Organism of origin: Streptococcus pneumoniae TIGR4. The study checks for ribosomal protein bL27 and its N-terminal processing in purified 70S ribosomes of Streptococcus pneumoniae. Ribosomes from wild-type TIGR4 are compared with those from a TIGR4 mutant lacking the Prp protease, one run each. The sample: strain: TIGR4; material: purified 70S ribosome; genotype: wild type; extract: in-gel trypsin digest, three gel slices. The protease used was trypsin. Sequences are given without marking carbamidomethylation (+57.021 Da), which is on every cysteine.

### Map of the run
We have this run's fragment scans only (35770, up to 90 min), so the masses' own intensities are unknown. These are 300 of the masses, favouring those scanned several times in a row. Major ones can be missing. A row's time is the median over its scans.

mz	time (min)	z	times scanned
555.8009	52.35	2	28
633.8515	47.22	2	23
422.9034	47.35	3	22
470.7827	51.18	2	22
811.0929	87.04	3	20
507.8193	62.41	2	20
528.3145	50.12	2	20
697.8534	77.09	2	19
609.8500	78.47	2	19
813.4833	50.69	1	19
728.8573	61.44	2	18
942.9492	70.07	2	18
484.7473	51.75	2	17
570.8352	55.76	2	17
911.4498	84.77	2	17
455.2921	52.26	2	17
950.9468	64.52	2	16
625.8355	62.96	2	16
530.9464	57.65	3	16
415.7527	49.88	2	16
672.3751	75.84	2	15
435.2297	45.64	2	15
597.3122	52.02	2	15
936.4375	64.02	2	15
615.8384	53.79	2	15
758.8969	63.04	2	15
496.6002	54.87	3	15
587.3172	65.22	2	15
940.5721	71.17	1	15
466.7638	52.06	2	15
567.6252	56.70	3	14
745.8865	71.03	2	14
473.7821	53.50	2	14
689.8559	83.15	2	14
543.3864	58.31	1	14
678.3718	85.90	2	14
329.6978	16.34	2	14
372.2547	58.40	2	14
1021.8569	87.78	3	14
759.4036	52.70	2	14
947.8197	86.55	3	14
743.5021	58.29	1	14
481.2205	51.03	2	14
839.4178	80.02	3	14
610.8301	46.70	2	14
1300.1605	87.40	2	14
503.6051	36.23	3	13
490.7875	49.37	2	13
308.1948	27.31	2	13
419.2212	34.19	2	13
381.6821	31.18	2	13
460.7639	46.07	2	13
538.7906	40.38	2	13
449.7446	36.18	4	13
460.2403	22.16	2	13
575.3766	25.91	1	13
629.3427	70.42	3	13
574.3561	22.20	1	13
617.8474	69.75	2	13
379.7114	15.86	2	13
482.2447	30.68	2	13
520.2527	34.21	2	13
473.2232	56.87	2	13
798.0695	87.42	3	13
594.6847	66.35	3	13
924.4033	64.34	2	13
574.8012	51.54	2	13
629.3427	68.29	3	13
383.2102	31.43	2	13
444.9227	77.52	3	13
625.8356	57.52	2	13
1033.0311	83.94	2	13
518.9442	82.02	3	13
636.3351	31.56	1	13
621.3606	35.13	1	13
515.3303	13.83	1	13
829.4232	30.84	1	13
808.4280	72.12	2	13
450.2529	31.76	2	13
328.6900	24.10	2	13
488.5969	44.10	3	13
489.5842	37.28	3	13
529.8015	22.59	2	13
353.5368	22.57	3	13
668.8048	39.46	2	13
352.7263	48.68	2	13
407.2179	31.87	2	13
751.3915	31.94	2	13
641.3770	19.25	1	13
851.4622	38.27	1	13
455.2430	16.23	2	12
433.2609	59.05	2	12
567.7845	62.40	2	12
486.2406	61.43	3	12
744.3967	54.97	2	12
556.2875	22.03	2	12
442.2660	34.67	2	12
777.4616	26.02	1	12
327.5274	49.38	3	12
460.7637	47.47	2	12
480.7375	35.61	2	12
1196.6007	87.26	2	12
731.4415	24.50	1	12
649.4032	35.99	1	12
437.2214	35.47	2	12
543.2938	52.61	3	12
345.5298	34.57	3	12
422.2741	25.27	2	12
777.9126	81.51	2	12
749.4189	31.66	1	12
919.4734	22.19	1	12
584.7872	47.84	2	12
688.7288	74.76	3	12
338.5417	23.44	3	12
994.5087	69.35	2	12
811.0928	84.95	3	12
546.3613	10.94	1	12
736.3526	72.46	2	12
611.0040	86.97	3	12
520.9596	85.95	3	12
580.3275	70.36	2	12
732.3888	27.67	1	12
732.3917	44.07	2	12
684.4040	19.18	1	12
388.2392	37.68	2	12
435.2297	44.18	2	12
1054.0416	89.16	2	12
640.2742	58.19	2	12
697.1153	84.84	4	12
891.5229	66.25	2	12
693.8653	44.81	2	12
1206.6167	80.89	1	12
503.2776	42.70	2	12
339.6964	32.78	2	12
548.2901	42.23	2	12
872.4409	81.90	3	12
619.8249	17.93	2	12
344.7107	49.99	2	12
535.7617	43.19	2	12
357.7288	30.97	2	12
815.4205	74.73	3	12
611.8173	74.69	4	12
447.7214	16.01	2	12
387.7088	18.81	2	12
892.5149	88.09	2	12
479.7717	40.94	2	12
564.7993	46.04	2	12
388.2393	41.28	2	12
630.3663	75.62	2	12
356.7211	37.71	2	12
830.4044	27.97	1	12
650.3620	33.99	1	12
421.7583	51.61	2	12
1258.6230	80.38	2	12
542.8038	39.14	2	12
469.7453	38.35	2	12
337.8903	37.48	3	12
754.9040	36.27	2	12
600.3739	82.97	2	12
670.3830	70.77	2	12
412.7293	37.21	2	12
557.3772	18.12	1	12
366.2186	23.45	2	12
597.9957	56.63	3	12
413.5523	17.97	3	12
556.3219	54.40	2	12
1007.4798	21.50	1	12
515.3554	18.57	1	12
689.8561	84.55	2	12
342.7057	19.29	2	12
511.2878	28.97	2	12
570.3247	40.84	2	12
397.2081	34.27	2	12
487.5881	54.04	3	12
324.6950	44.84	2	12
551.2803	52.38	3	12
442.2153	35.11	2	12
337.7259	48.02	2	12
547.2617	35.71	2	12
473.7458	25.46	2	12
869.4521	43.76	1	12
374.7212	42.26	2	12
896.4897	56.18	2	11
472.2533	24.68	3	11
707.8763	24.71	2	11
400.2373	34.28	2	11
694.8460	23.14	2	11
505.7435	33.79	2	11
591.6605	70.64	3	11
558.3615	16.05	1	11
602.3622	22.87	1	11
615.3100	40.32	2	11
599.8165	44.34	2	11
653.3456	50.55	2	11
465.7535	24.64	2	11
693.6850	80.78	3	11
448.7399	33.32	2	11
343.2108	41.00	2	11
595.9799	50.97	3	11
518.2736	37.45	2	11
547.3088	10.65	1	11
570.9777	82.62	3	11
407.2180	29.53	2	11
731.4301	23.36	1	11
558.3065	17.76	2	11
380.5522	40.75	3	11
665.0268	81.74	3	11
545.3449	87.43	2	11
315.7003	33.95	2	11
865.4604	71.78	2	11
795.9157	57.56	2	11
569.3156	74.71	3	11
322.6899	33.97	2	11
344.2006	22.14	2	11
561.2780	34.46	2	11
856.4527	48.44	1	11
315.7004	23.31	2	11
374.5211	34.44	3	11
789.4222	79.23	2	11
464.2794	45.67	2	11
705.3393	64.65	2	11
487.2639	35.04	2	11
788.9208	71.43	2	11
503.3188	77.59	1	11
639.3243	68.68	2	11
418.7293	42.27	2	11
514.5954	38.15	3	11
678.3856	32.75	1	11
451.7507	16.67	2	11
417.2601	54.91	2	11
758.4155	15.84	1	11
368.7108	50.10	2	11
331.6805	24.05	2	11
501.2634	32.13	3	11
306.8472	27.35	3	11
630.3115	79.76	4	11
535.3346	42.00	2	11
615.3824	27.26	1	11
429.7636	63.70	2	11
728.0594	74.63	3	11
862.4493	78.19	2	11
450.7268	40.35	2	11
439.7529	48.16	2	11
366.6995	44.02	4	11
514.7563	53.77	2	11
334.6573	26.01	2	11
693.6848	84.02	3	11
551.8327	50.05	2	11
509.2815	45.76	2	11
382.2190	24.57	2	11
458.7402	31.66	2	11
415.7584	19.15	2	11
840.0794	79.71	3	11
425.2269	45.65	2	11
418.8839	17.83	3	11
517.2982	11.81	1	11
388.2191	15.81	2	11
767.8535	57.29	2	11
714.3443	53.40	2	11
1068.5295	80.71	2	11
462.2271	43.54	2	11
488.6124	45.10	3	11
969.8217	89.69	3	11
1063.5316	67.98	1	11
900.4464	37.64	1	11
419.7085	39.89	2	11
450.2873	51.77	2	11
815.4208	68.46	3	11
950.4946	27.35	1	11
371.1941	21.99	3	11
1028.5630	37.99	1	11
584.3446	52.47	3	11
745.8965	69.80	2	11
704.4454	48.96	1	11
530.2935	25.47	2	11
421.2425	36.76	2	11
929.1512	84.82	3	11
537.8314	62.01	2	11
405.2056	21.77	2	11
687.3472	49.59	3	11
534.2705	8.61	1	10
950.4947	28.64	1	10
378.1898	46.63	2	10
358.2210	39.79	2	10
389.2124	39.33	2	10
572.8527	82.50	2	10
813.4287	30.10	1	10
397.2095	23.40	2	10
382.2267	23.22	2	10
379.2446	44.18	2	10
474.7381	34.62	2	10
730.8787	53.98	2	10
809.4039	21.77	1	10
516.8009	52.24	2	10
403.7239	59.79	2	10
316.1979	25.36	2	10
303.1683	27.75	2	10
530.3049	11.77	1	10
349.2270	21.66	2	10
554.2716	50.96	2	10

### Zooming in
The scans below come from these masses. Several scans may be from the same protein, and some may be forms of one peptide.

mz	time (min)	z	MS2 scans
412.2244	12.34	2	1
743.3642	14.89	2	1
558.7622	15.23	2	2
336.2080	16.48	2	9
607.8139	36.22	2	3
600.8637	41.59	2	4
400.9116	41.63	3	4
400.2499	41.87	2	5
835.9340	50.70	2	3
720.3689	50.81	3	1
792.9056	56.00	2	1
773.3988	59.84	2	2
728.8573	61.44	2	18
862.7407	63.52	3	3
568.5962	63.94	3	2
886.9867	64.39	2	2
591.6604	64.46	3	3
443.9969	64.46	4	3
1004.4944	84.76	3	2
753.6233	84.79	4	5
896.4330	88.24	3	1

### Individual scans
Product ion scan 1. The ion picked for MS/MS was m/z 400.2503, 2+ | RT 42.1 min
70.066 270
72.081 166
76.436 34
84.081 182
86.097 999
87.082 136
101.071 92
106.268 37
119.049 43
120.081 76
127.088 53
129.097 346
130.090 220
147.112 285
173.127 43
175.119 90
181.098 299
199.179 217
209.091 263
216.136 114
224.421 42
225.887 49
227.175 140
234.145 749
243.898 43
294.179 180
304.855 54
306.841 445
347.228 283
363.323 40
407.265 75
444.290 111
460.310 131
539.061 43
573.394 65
Candidate sequences: {"EPLLISK": "60%", "EPLLLSK": "25%", "EPLIISK": "15%"}
These differ only by I and L, which have the same mass.
Protein: Conserved domain protein (SP_0097, A0A0H2UMX9)
Ion assignments, assuming the first:
- 86.097: immonium L/I
- 234.145: y2+
- 147.112: y1+
- 347.228: y3+
- 70.066: immonium P
- 209.091: b2-H2O+
- 199.179: internal LL-CO
- 84.081: immonium K-NH3
- 227.175: internal LL
- 460.310: y4+
- 216.136: y2-H2O+
- 573.394: y5+

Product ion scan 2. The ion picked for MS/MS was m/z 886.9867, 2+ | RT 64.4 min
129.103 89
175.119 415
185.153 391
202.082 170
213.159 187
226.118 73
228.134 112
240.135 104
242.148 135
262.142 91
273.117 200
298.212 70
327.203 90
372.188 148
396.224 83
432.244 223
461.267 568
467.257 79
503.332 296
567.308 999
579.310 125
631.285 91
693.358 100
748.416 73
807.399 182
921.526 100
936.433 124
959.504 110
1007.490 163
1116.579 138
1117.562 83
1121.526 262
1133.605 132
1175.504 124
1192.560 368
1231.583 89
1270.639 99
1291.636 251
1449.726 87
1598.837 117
Candidate sequences: {"ALLQVDPDFRDSLKR": "90%"}
Protein: Small ribosomal subunit protein uS9 (rpsI, Q97SN4)
Ion assignments:
- 567.308: y9++
- 461.267: y7++
- 175.119: y1+
- 503.332: y4+
- 1116.579: y9-NH3+
- 242.148: internal LQ
- 1133.605: y9+
- 228.134: internal QV
- 921.526: y7+
- 1270.639: b11+
- 631.285: internal PDFRD
- 298.212: b3+

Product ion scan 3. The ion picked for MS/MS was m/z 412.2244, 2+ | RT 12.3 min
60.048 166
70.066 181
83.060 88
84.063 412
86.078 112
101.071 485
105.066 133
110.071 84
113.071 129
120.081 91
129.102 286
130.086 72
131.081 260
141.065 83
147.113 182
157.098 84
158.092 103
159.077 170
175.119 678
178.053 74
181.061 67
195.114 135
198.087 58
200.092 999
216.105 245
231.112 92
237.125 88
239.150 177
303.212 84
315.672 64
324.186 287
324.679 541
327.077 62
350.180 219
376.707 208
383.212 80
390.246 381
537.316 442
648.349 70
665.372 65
Candidate sequences: {"ASQFSKR": "99%"}
Protein: Small ribosomal subunit protein uS9 (rpsI, Q97SN4)
Ion assignments:
- 175.119: y1+
- 324.679: y5-NH3++
- 101.071: immonium Q
- 537.316: y4+
- 390.246: y3+
- 324.186: y5-H2O++
- 131.081: a2+
- 376.707: y6++
- 159.077: b2+
- 158.092: y1-NH3+
- 120.081: immonium F
- 303.212: y2+
- 141.065: b2-H2O+
- 648.349: y5-NH3+
- 665.372: y5+

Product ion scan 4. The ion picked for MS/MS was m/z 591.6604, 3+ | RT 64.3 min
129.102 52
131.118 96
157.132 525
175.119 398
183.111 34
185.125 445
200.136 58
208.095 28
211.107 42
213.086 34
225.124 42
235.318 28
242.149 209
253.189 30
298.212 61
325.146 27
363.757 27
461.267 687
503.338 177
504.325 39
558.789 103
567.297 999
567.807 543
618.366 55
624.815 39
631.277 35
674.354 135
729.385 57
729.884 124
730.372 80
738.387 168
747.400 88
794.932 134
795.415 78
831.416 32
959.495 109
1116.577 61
Same neutral mass as scan 2, at another charge and at about the same time. Shared peaks include that scan's b3+, y1+, y4+, y7++ and y9++.
Candidate sequences: {"ALLQVDPDFRDSLKR": "99%"}
Protein: Small ribosomal subunit protein uS9 (rpsI, Q97SN4)
Ion assignments:
- 567.297: y9++
- 461.267: y7++
- 157.132: a2+
- 185.125: b2+
- 175.119: y1+
- 242.149: internal LQ
- 503.338: y4+
- 738.387: y12++
- 674.354: y11++
- 794.932: y13++
- 729.884: y12-NH3++
- 558.789: y9-NH3++
- 1116.577: y9-NH3+
- 298.212: b3+
- 200.136: y3-NH3++
- 729.385: y12-H2O++
- 618.366: y5+
- 624.815: y10++
- 213.086: internal DP

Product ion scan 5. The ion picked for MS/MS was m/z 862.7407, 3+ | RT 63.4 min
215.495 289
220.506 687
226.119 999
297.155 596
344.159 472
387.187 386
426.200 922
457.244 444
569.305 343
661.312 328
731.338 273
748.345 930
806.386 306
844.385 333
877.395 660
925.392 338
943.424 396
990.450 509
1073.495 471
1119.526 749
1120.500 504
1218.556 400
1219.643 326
Candidate sequences: {"NTQLEEEVPQAEVELESQQEEK": "90%"}
Protein: Conserved domain protein (SP_0097, A0A0H2UMX9)
Ion assignments:
- 226.119: internal PQ
- 748.345: y6+
- 426.200: internal PQAE
- 1119.526: y9+
- 877.395: y7+
- 297.155: internal PQA
- 344.159: b3+
- 457.244: b4+
- 943.424: b8+
- 387.187: y3-H2O+
- 844.385: b7+
- 661.312: y5+
- 731.338: y6-NH3+

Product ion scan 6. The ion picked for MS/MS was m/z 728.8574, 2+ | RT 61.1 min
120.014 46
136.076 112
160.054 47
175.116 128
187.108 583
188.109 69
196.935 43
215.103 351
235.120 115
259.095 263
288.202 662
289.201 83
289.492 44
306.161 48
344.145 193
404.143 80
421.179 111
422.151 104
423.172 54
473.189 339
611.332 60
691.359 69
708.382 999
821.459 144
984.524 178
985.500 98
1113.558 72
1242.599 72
Candidate sequences: {"DVEEYIPHADLR": "99%"}
Protein: Small ribosomal subunit protein uS9 (rpsI, Q97SN4)
Ion assignments:
- 708.382: y6+
- 288.202: y2+
- 187.108: a2+
- 215.103: b2+
- 473.189: b4+
- 344.145: b3+
- 984.524: y8+
- 821.459: y7+
- 175.116: y1+
- 235.120: internal PH
- 136.076: immonium Y
- 421.179: internal PHAD
- 1242.599: y10+
- 1113.558: y9+
- 691.359: y6-NH3+
- 611.332: y5+

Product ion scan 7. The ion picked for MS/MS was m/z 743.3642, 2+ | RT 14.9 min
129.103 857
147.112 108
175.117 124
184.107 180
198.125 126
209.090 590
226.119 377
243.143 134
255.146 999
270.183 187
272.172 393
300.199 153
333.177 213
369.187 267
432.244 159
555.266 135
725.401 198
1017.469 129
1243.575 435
Candidate sequences: {"NKPEEQAQEVADK": "90%"}
Protein: Conserved domain protein (SP_0097, A0A0H2UMX9)
Ion assignments:
- 129.103: y1-H2O+
- 1243.575: y11+
- 226.119: b2-NH3+
- 333.177: y3+
- 432.244: y4+
- 243.143: b2+
- 1017.469: y9+
- 147.112: y1+

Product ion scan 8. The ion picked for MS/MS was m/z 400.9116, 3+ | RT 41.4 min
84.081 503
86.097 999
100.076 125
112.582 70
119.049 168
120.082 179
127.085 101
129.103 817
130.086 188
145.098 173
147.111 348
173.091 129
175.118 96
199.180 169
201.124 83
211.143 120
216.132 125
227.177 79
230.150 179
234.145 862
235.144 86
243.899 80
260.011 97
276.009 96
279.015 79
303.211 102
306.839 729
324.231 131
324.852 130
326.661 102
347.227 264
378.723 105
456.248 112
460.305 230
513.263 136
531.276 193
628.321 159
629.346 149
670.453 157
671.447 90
Candidate sequences: {"ATTKEPLLISK": "70%", "ATTKEPLLLSK": "30%"}
These differ only by I and L, which have the same mass.
Protein: Conserved domain protein (SP_0097, A0A0H2UMX9)
Ion assignments, assuming the first:
- 86.097: immonium L/I
- 234.145: y2+
- 129.103: y1-H2O+
- 84.081: immonium K-NH3
- 147.111: y1+
- 347.227: y3+
- 460.305: y4+
- 531.276: b5+
- 130.086: y1-NH3+
- 230.150: internal TK
- 145.098: a2+
- 628.321: b6+
- 670.453: y6+
- 513.263: b5-H2O+
- 173.091: b2+
- 216.132: y2-H2O+
- 211.143: internal PL
- 201.124: internal IS

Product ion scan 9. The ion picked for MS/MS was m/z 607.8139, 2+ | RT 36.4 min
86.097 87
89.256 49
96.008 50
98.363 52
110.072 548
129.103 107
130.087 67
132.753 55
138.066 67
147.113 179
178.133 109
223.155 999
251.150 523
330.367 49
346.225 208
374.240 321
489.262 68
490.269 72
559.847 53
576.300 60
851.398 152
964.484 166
Candidate sequences: {"HIISGMSN[+0.9840]GAVK": "98%"}
Protein: Sugar ABC transporter, permease protein (rafG, A0A0H2URL2)
Ion assignments:
- 223.155: a2+
- 110.072: immonium H
- 251.150: b2+
- 374.240: y4+
- 346.225: b3-H2O+
- 147.113: y1+
- 964.484: y10+
- 851.398: y9+
- 129.103: y1-H2O+
- 86.097: immonium L/I
- 489.262: y5+
- 130.087: y1-NH3+
- 576.300: y6+

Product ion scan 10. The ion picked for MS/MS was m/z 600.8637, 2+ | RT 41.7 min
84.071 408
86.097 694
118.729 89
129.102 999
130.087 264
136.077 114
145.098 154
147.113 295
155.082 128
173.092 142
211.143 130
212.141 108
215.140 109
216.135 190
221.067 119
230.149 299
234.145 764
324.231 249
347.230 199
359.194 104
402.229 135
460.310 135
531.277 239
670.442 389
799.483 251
Candidate sequences: {"ATTKEPLLISK": "70%", "ATTKEPLLLSK": "30%"}
These differ only by I and L, which have the same mass.
Protein: Conserved domain protein (SP_0097, A0A0H2UMX9)
Ion assignments, assuming the first:
- 129.102: y1-H2O+
- 234.145: y2+
- 86.097: immonium L/I
- 670.442: y6+
- 230.149: internal TK
- 147.113: y1+
- 130.087: y1-NH3+
- 799.483: y7+
- 531.277: b5+
- 347.230: y3+
- 216.135: y2-H2O+
- 145.098: a2+
- 173.092: b2+
- 460.310: y4+
- 402.229: b4+
- 211.143: internal PL
- 155.082: b2-H2O+
- 212.141: internal TK-H2O
- 359.194: internal TKE

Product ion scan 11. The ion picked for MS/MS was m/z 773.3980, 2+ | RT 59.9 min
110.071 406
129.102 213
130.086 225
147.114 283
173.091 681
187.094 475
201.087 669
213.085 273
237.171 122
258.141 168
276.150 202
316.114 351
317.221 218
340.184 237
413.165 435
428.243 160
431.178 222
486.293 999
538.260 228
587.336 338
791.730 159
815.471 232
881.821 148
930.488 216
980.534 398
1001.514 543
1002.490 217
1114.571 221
Candidate sequences: {"AEETIADLDTPIEK via the M+1 peak": "90%"}
Protein: Conserved domain protein (SP_0097, A0A0H2UMX9)
Ion assignments:
- 486.293: y4+
- 173.091: a2+
- 201.087: b2+
- 1001.514: y9+
- 413.165: b4-H2O+
- 587.336: y5+
- 147.114: y1+
- 340.184: internal PIE
- 130.086: y1-NH3+
- 431.178: b4+
- 930.488: y8+
- 129.102: y1-H2O+
- 276.150: y2+
- 258.141: y2-H2O+

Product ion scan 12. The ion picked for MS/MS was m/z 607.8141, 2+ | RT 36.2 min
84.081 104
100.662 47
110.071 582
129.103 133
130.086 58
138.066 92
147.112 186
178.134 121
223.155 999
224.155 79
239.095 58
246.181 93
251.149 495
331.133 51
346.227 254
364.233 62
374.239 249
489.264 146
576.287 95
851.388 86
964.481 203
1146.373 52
The same precursor as scan 9 and at about the same time. Recurring here: that scan's b2+, y1+, y4+, y5+ and y9+.
Candidate sequences: {"HIISGMSN[+0.9840]GAVK": "98%"}
Protein: Sugar ABC transporter, permease protein (rafG, A0A0H2URL2)
Ion assignments:
- 223.155: a2+
- 110.071: immonium H
- 251.149: b2+
- 374.239: y4+
- 147.112: y1+
- 489.264: y5+
- 129.103: y1-H2O+
- 84.081: immonium K-NH3
- 246.181: y2+
- 851.388: y9+
- 364.233: b3+
- 130.086: y1-NH3+

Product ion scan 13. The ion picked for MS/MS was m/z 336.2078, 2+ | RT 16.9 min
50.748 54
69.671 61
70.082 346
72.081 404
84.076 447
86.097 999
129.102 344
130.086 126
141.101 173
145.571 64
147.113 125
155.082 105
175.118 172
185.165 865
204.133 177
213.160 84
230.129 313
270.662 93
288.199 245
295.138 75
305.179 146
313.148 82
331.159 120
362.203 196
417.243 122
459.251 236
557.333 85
Candidate sequences: {"LVPGTGK": "85%"}
Protein: Small ribosomal subunit protein uS9 (rpsI, Q97SN4)
Ion assignments:
- 86.097: immonium L/I
- 185.165: a2+
- 72.081: immonium V
- 129.102: y1-H2O+
- 230.129: y5++
- 459.251: y5+
- 362.203: y4+
- 204.133: y2+
- 305.179: y3+
- 130.086: y1-NH3+
- 147.113: y1+
- 155.082: internal PG
- 270.662: y6-H2O++
- 213.160: b2+
- 313.148: internal PGTG

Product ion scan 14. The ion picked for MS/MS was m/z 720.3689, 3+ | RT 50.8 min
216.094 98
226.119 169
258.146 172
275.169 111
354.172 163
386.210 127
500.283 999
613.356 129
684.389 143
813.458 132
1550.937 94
Candidate sequences: {"ETEKVTIAEESQEALPQQK via the M+1 peak": "60%"}
Protein: Conserved domain protein (SP_0097, A0A0H2UMX9), if the peptide is right
Ion assignments:
- 500.283: y4+
- 258.146: y2-NH3+
- 226.119: internal PQ
- 813.458: y7+
- 613.356: y5+
- 386.210: y3-NH3+
- 275.169: y2+

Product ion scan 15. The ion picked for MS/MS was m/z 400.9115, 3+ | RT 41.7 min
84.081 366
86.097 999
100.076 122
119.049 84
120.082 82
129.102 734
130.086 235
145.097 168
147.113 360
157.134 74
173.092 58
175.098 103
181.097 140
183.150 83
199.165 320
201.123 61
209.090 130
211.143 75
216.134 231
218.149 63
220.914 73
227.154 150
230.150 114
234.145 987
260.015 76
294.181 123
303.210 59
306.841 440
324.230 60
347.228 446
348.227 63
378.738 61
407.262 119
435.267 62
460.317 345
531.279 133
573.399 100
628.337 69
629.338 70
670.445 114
Candidate sequences: {"ATTKEPLLISK": "70%", "ATTKEPLLLSK": "30%"}
These differ only by I and L, which have the same mass.
Protein: Conserved domain protein (SP_0097, A0A0H2UMX9)
Ion assignments, assuming the first:
- 86.097: immonium L/I
- 234.145: y2+
- 129.102: y1-H2O+
- 347.228: y3+
- 84.081: immonium K-NH3
- 147.113: y1+
- 460.317: y4+
- 130.086: y1-NH3+
- 216.134: y2-H2O+
- 145.097: a2+
- 531.279: b5+
- 230.150: internal TK
- 670.445: y6+
- 573.399: y5+
- 183.150: internal PL-CO
- 211.143: internal PL
- 628.337: b6+
- 201.123: internal IS
- 324.230: internal PLL
- 173.092: b2+

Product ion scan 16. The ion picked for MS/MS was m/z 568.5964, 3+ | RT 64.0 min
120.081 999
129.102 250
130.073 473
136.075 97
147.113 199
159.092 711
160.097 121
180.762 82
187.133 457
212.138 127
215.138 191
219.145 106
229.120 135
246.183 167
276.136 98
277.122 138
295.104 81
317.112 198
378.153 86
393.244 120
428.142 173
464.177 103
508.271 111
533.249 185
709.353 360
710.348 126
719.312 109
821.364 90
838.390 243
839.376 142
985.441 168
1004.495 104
Candidate sequences: {"M[+15.9949]KQEWFESNDFVK": "99%"}
Protein: Conserved domain protein (SP_0097, A0A0H2UMX9)
Ion assignments:
- 120.081: immonium F
- 159.092: immonium W
- 709.353: y6+
- 129.102: y1-H2O+
- 838.390: y7+
- 147.113: y1+
- 533.249: b4+
- 985.441: y8+
- 246.183: y2+
- 212.138: b2-CH4SO+
- 393.244: y3+
- 508.271: y4+
- 719.312: b5+
- 464.177: internal SNDF
- 276.136: b2+
- 821.364: y7-NH3+

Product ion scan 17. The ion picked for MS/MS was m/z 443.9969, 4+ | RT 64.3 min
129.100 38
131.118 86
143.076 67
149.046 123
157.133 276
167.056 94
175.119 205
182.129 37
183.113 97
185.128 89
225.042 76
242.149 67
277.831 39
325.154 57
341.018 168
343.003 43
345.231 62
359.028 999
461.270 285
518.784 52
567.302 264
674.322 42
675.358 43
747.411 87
The same neutral mass as scan 2, in a different charge state and at about the same time. Recurring here: scan 2's y1+, y7++ and y9++.
Candidate sequences: {"ALLQVDPDFRDSLKR": "90%"}
Protein: Small ribosomal subunit protein uS9 (rpsI, Q97SN4)
Ion assignments:
- 461.270: y7++
- 157.133: a2+
- 567.302: y9++
- 175.119: y1+
- 185.128: b2+
- 518.784: y8++

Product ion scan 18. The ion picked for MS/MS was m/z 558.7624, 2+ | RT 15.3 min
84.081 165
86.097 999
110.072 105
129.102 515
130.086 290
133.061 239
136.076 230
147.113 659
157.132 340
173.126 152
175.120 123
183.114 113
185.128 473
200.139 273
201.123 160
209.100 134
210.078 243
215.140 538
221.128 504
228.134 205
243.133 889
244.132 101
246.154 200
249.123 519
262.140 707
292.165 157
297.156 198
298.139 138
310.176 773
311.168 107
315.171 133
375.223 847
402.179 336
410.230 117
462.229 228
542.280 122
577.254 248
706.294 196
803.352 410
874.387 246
Candidate sequences: {"IEAPEDSEAR": "99%"}
Protein: Conserved domain protein (SP_0097, A0A0H2UMX9)
Ion assignments:
- 86.097: immonium L/I
- 243.133: b2+
- 215.140: a2+
- 803.352: y7+
- 402.179: y7++
- 577.254: y5+
- 874.387: y8+
- 462.229: y4+
- 246.154: y2+
- 706.294: y6+
- 298.139: internal EAP
- 175.120: y1+

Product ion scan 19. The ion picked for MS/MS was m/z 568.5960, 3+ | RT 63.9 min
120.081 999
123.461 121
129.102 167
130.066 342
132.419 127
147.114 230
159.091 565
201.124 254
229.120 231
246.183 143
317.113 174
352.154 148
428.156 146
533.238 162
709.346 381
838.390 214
Same precursor as scan 16 and at about the same time. Shared peaks include scan 16's b4+, y1+, y2+, y6+ and y7+.
Candidate sequences: {"M[+15.9949]KQEWFESNDFVK": "90%"}
Protein: Conserved domain protein (SP_0097, A0A0H2UMX9)
Ion assignments:
- 120.081: immonium F
- 159.091: immonium W
- 709.346: y6+
- 147.114: y1+
- 838.390: y7+
- 129.102: y1-H2O+
- 533.238: b4+
- 246.183: y2+

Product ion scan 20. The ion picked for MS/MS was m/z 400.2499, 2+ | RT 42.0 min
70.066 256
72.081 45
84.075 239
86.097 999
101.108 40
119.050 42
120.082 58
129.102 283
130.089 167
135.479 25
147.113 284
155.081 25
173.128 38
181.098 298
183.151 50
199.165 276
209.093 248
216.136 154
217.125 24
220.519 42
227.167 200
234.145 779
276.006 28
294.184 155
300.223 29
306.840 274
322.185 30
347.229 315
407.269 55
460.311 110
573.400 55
Candidate sequences: {"EPLLISK": "60%", "EPLLLSK": "25%", "EPLIISK": "15%"}
These differ only by I and L, which have the same mass.
Protein: Conserved domain protein (SP_0097, A0A0H2UMX9)
Ion assignments, assuming the first:
- 86.097: immonium L/I
- 234.145: y2+
- 347.229: y3+
- 147.113: y1+
- 129.102: y1-H2O+
- 70.066: immonium P
- 209.093: b2-H2O+
- 130.089: y1-NH3+
- 216.136: y2-H2O+
- 460.311: y4+
- 573.400: y5+
- 101.108: immonium K

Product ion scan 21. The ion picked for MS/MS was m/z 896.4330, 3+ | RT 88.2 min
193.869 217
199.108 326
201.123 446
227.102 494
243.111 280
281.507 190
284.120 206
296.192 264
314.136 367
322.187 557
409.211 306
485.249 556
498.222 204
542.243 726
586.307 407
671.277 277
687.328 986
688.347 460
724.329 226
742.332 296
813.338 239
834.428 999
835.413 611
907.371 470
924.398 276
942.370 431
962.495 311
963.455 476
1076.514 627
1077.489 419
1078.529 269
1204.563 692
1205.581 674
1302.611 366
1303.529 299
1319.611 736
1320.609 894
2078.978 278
Candidate sequences: {"ISIPESLDEAAEIDGANQFTTYFR": "90%"}
Protein: Sugar ABC transporter, permease protein (rafG, A0A0H2URL2)
Ion assignments:
- 834.428: y6+
- 1320.609: y11+ M+1
- 1319.611: y11+
- 542.243: internal PESLD
- 1204.563: y10+
- 1076.514: y8+
- 322.187: y2+
- 485.249: y3+
- 201.123: b2+
- 586.307: y4+
- 314.136: internal PES
- 243.111: internal GAN
- 296.192: b3-H2O+

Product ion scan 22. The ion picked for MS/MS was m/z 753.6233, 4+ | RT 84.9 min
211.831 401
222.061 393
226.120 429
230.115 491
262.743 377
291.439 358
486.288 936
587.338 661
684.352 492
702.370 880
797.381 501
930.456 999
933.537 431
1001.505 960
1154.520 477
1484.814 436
Candidate sequences: {"NKPEEQAQEVADKAEETIADLDTPIEK": "60%"}
Protein: Conserved domain protein (SP_0097, A0A0H2UMX9), if the peptide is right
Ion assignments:
- 1001.505: y9+
- 486.288: y4+
- 702.370: y6+
- 587.338: y5+
- 797.381: b7+
- 684.352: y6-H2O+
- 226.120: b2-NH3+

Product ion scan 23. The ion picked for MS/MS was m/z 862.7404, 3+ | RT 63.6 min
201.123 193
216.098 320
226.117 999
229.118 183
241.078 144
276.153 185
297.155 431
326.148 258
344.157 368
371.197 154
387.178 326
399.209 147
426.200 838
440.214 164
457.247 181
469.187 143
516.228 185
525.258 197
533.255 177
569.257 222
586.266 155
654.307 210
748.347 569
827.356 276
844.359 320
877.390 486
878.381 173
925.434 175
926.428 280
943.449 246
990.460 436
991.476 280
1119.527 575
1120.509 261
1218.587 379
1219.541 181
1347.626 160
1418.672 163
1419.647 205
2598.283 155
The same precursor as scan 5 and at about the same time. The peaks in common include that scan's b3+, b4+, y6+, y7+ and y9+.
Candidate sequences: {"NTQLEEEVPQAEVELESQQEEK": "99%"}
Protein: Conserved domain protein (SP_0097, A0A0H2UMX9)
Ion assignments:
- 226.117: internal PQ
- 426.200: internal PQAE
- 1119.527: y9+
- 748.347: y6+
- 877.390: y7+
- 990.460: y8+
- 297.155: internal PQA
- 1218.587: y10+
- 344.157: b3+
- 216.098: b2+
- 844.359: b7+
- 926.428: b8-NH3+
- 827.356: b7-NH3+
- 326.148: b3-H2O+
- 943.449: b8+
- 569.257: b5-NH3+
- 654.307: internal PQAEVE
- 201.123: internal EV-CO
- 516.228: y4-NH3+
- 276.153: y2+
- 229.118: internal EV
- 457.247: b4+
- 533.255: y4+
- 925.434: b8-H2O+
- 440.214: b4-NH3+
- 1418.672: y12+
- 1347.626: y11+

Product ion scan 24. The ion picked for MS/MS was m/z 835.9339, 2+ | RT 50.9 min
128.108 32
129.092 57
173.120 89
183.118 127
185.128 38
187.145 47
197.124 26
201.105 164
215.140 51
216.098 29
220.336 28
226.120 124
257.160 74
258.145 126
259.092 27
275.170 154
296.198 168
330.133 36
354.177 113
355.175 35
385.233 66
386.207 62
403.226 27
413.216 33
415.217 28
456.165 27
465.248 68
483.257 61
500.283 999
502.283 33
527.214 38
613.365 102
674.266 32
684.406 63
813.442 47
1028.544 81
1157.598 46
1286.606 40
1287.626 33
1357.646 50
Candidate sequences: {"VTIAEESQEALPQQK": "99%"}
Protein: Conserved domain protein (SP_0097, A0A0H2UMX9)
Ion assignments:
- 500.283: y4+
- 296.198: b3-H2O+
- 275.170: y2+
- 258.145: y2-NH3+
- 226.120: internal PQ
- 354.177: internal PQQ
- 613.365: y5+
- 1028.544: y9+
- 257.160: y2-H2O+
- 684.406: y6+
- 386.207: y3-NH3+
- 483.257: y4-NH3+
- 215.140: internal TI
- 1357.646: y12+
- 187.145: internal TI-CO
- 813.442: y7+
- 1157.598: y10+
- 1286.606: y11+
- 185.128: internal IA
- 216.098: internal SQ
- 415.217: internal TIAE
- 259.092: internal EE
- 403.226: y3+

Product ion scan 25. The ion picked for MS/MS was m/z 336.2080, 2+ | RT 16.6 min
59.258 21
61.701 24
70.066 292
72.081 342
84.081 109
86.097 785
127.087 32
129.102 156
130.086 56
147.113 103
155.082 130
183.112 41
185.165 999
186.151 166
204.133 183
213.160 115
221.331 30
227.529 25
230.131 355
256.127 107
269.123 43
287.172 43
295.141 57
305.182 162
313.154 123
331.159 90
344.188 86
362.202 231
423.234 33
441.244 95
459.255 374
The same precursor as scan 13 and at about the same time. Shared peaks include that scan's b2+, y1+, y2+, y3+, y4+, y5+ and y5++.
Candidate sequences: {"LVPGTGK": "85%"}
Protein: Small ribosomal subunit protein uS9 (rpsI, Q97SN4)
Ion assignments:
- 185.165: a2+
- 86.097: immonium L/I
- 459.255: y5+
- 230.131: y5++
- 72.081: immonium V
- 70.066: immonium P
- 362.202: y4+
- 204.133: y2+
- 305.182: y3+
- 129.102: y1-H2O+
- 155.082: internal PG
- 213.160: b2+
- 84.081: immonium K-NH3
- 256.127: internal PGT
- 147.113: y1+
- 441.244: y5-H2O+
- 344.188: y4-H2O+
- 130.086: y1-NH3+
- 287.172: y3-H2O+
- 127.087: internal PG-CO

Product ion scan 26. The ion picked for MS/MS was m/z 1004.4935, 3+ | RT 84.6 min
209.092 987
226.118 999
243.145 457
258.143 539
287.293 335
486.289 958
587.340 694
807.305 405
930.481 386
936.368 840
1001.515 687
Candidate sequences: {"NKPEEQAQEVADKAEETIADLDTPIEK": "60%"}
Protein: Conserved domain protein (SP_0097, A0A0H2UMX9), if the peptide is right
Ion assignments:
- 226.118: b2-NH3+
- 486.289: y4+
- 587.340: y5+
- 1001.515: y9+
- 258.143: y2-H2O+
- 243.145: b2+
- 930.481: y8+

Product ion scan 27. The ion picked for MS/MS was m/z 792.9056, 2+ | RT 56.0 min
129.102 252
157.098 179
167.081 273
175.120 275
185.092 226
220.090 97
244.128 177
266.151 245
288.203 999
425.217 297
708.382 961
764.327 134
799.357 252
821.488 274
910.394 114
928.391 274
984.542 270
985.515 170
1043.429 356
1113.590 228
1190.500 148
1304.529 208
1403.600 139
Compared with scan 6, this peptide measures about 128.10 Da heavier. The peaks in common include that scan's y1+, y2+, y6+ and y8+.
Candidate sequences: {"KDVEEYIPHADLR": "99%"}
Protein: Small ribosomal subunit protein uS9 (rpsI, Q97SN4)
Ion assignments:
- 288.203: y2+
- 708.382: y6+
- 175.120: y1+
- 984.542: y8+
- 1113.590: y9+
- 244.128: b2+

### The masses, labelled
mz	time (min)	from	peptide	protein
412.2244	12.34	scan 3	ASQFSKR	rpsI
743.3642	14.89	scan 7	NKPEEQAQEVADK	Conserved domain protein (A0A0H2UMX9)
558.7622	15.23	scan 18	IEAPEDSEAR	Conserved domain protein (A0A0H2UMX9)
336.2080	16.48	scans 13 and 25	LVPGTGK	rpsI
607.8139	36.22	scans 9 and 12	HIISGMSN[+0.9840]GAVK	rafG
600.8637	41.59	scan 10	ATTKEPLLISK (I or L uncertain)	Conserved domain protein (A0A0H2UMX9)
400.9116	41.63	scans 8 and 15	ATTKEPLLISK (I or L uncertain)	Conserved domain protein (A0A0H2UMX9)
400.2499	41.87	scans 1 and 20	EPLLISK (I or L uncertain)	Conserved domain protein (A0A0H2UMX9)
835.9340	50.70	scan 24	VTIAEESQEALPQQK	Conserved domain protein (A0A0H2UMX9)
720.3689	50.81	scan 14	ETEKVTIAEESQEALPQQK via the M+1 peak (uncertain)	Conserved domain protein (A0A0H2UMX9), if the peptide is right
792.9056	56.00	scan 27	KDVEEYIPHADLR	rpsI
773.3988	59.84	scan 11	AEETIADLDTPIEK via the M+1 peak	Conserved domain protein (A0A0H2UMX9)
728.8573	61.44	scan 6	DVEEYIPHADLR	rpsI
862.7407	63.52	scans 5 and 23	NTQLEEEVPQAEVELESQQEEK	Conserved domain protein (A0A0H2UMX9)
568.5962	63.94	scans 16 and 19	M[+15.9949]KQEWFESNDFVK	Conserved domain protein (A0A0H2UMX9)
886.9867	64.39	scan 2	ALLQVDPDFRDSLKR	rpsI
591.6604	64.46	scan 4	ALLQVDPDFRDSLKR	rpsI
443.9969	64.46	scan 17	ALLQVDPDFRDSLKR	rpsI
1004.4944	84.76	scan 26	NKPEEQAQEVADKAEETIADLDTPIEK (uncertain)	Conserved domain protein (A0A0H2UMX9), if the peptide is right
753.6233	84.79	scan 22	NKPEEQAQEVADKAEETIADLDTPIEK (uncertain)	Conserved domain protein (A0A0H2UMX9), if the peptide is right
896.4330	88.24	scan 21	ISIPESLDEAAEIDGANQFTTYFR	rafG

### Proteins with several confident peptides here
- Scans 1, 5, 7, 8, 10, 11, 15, 16, 18, 19, 20, 23 and 24: 8 peptides of Conserved domain protein (SP_0097, A0A0H2UMX9). These scans cover residues 1-13, 18-76 and 101-126 of its 354 residues. Scans 14, 22 and 26 may belong here too.
- Scans 2, 3, 4, 6, 13, 17, 25 and 27: 5 peptides of Small ribosomal subunit protein uS9 (rpsI, Q97SN4). These scans cover residues 21-27, 33-45, 86-100 and 124-130 of its 130 residues.
- Scans 9, 12 and 21: 2 peptides of Sugar ABC transporter, permease protein (rafG, A0A0H2URL2). These scans cover residues 164-187 and 267-278 of its 278 residues.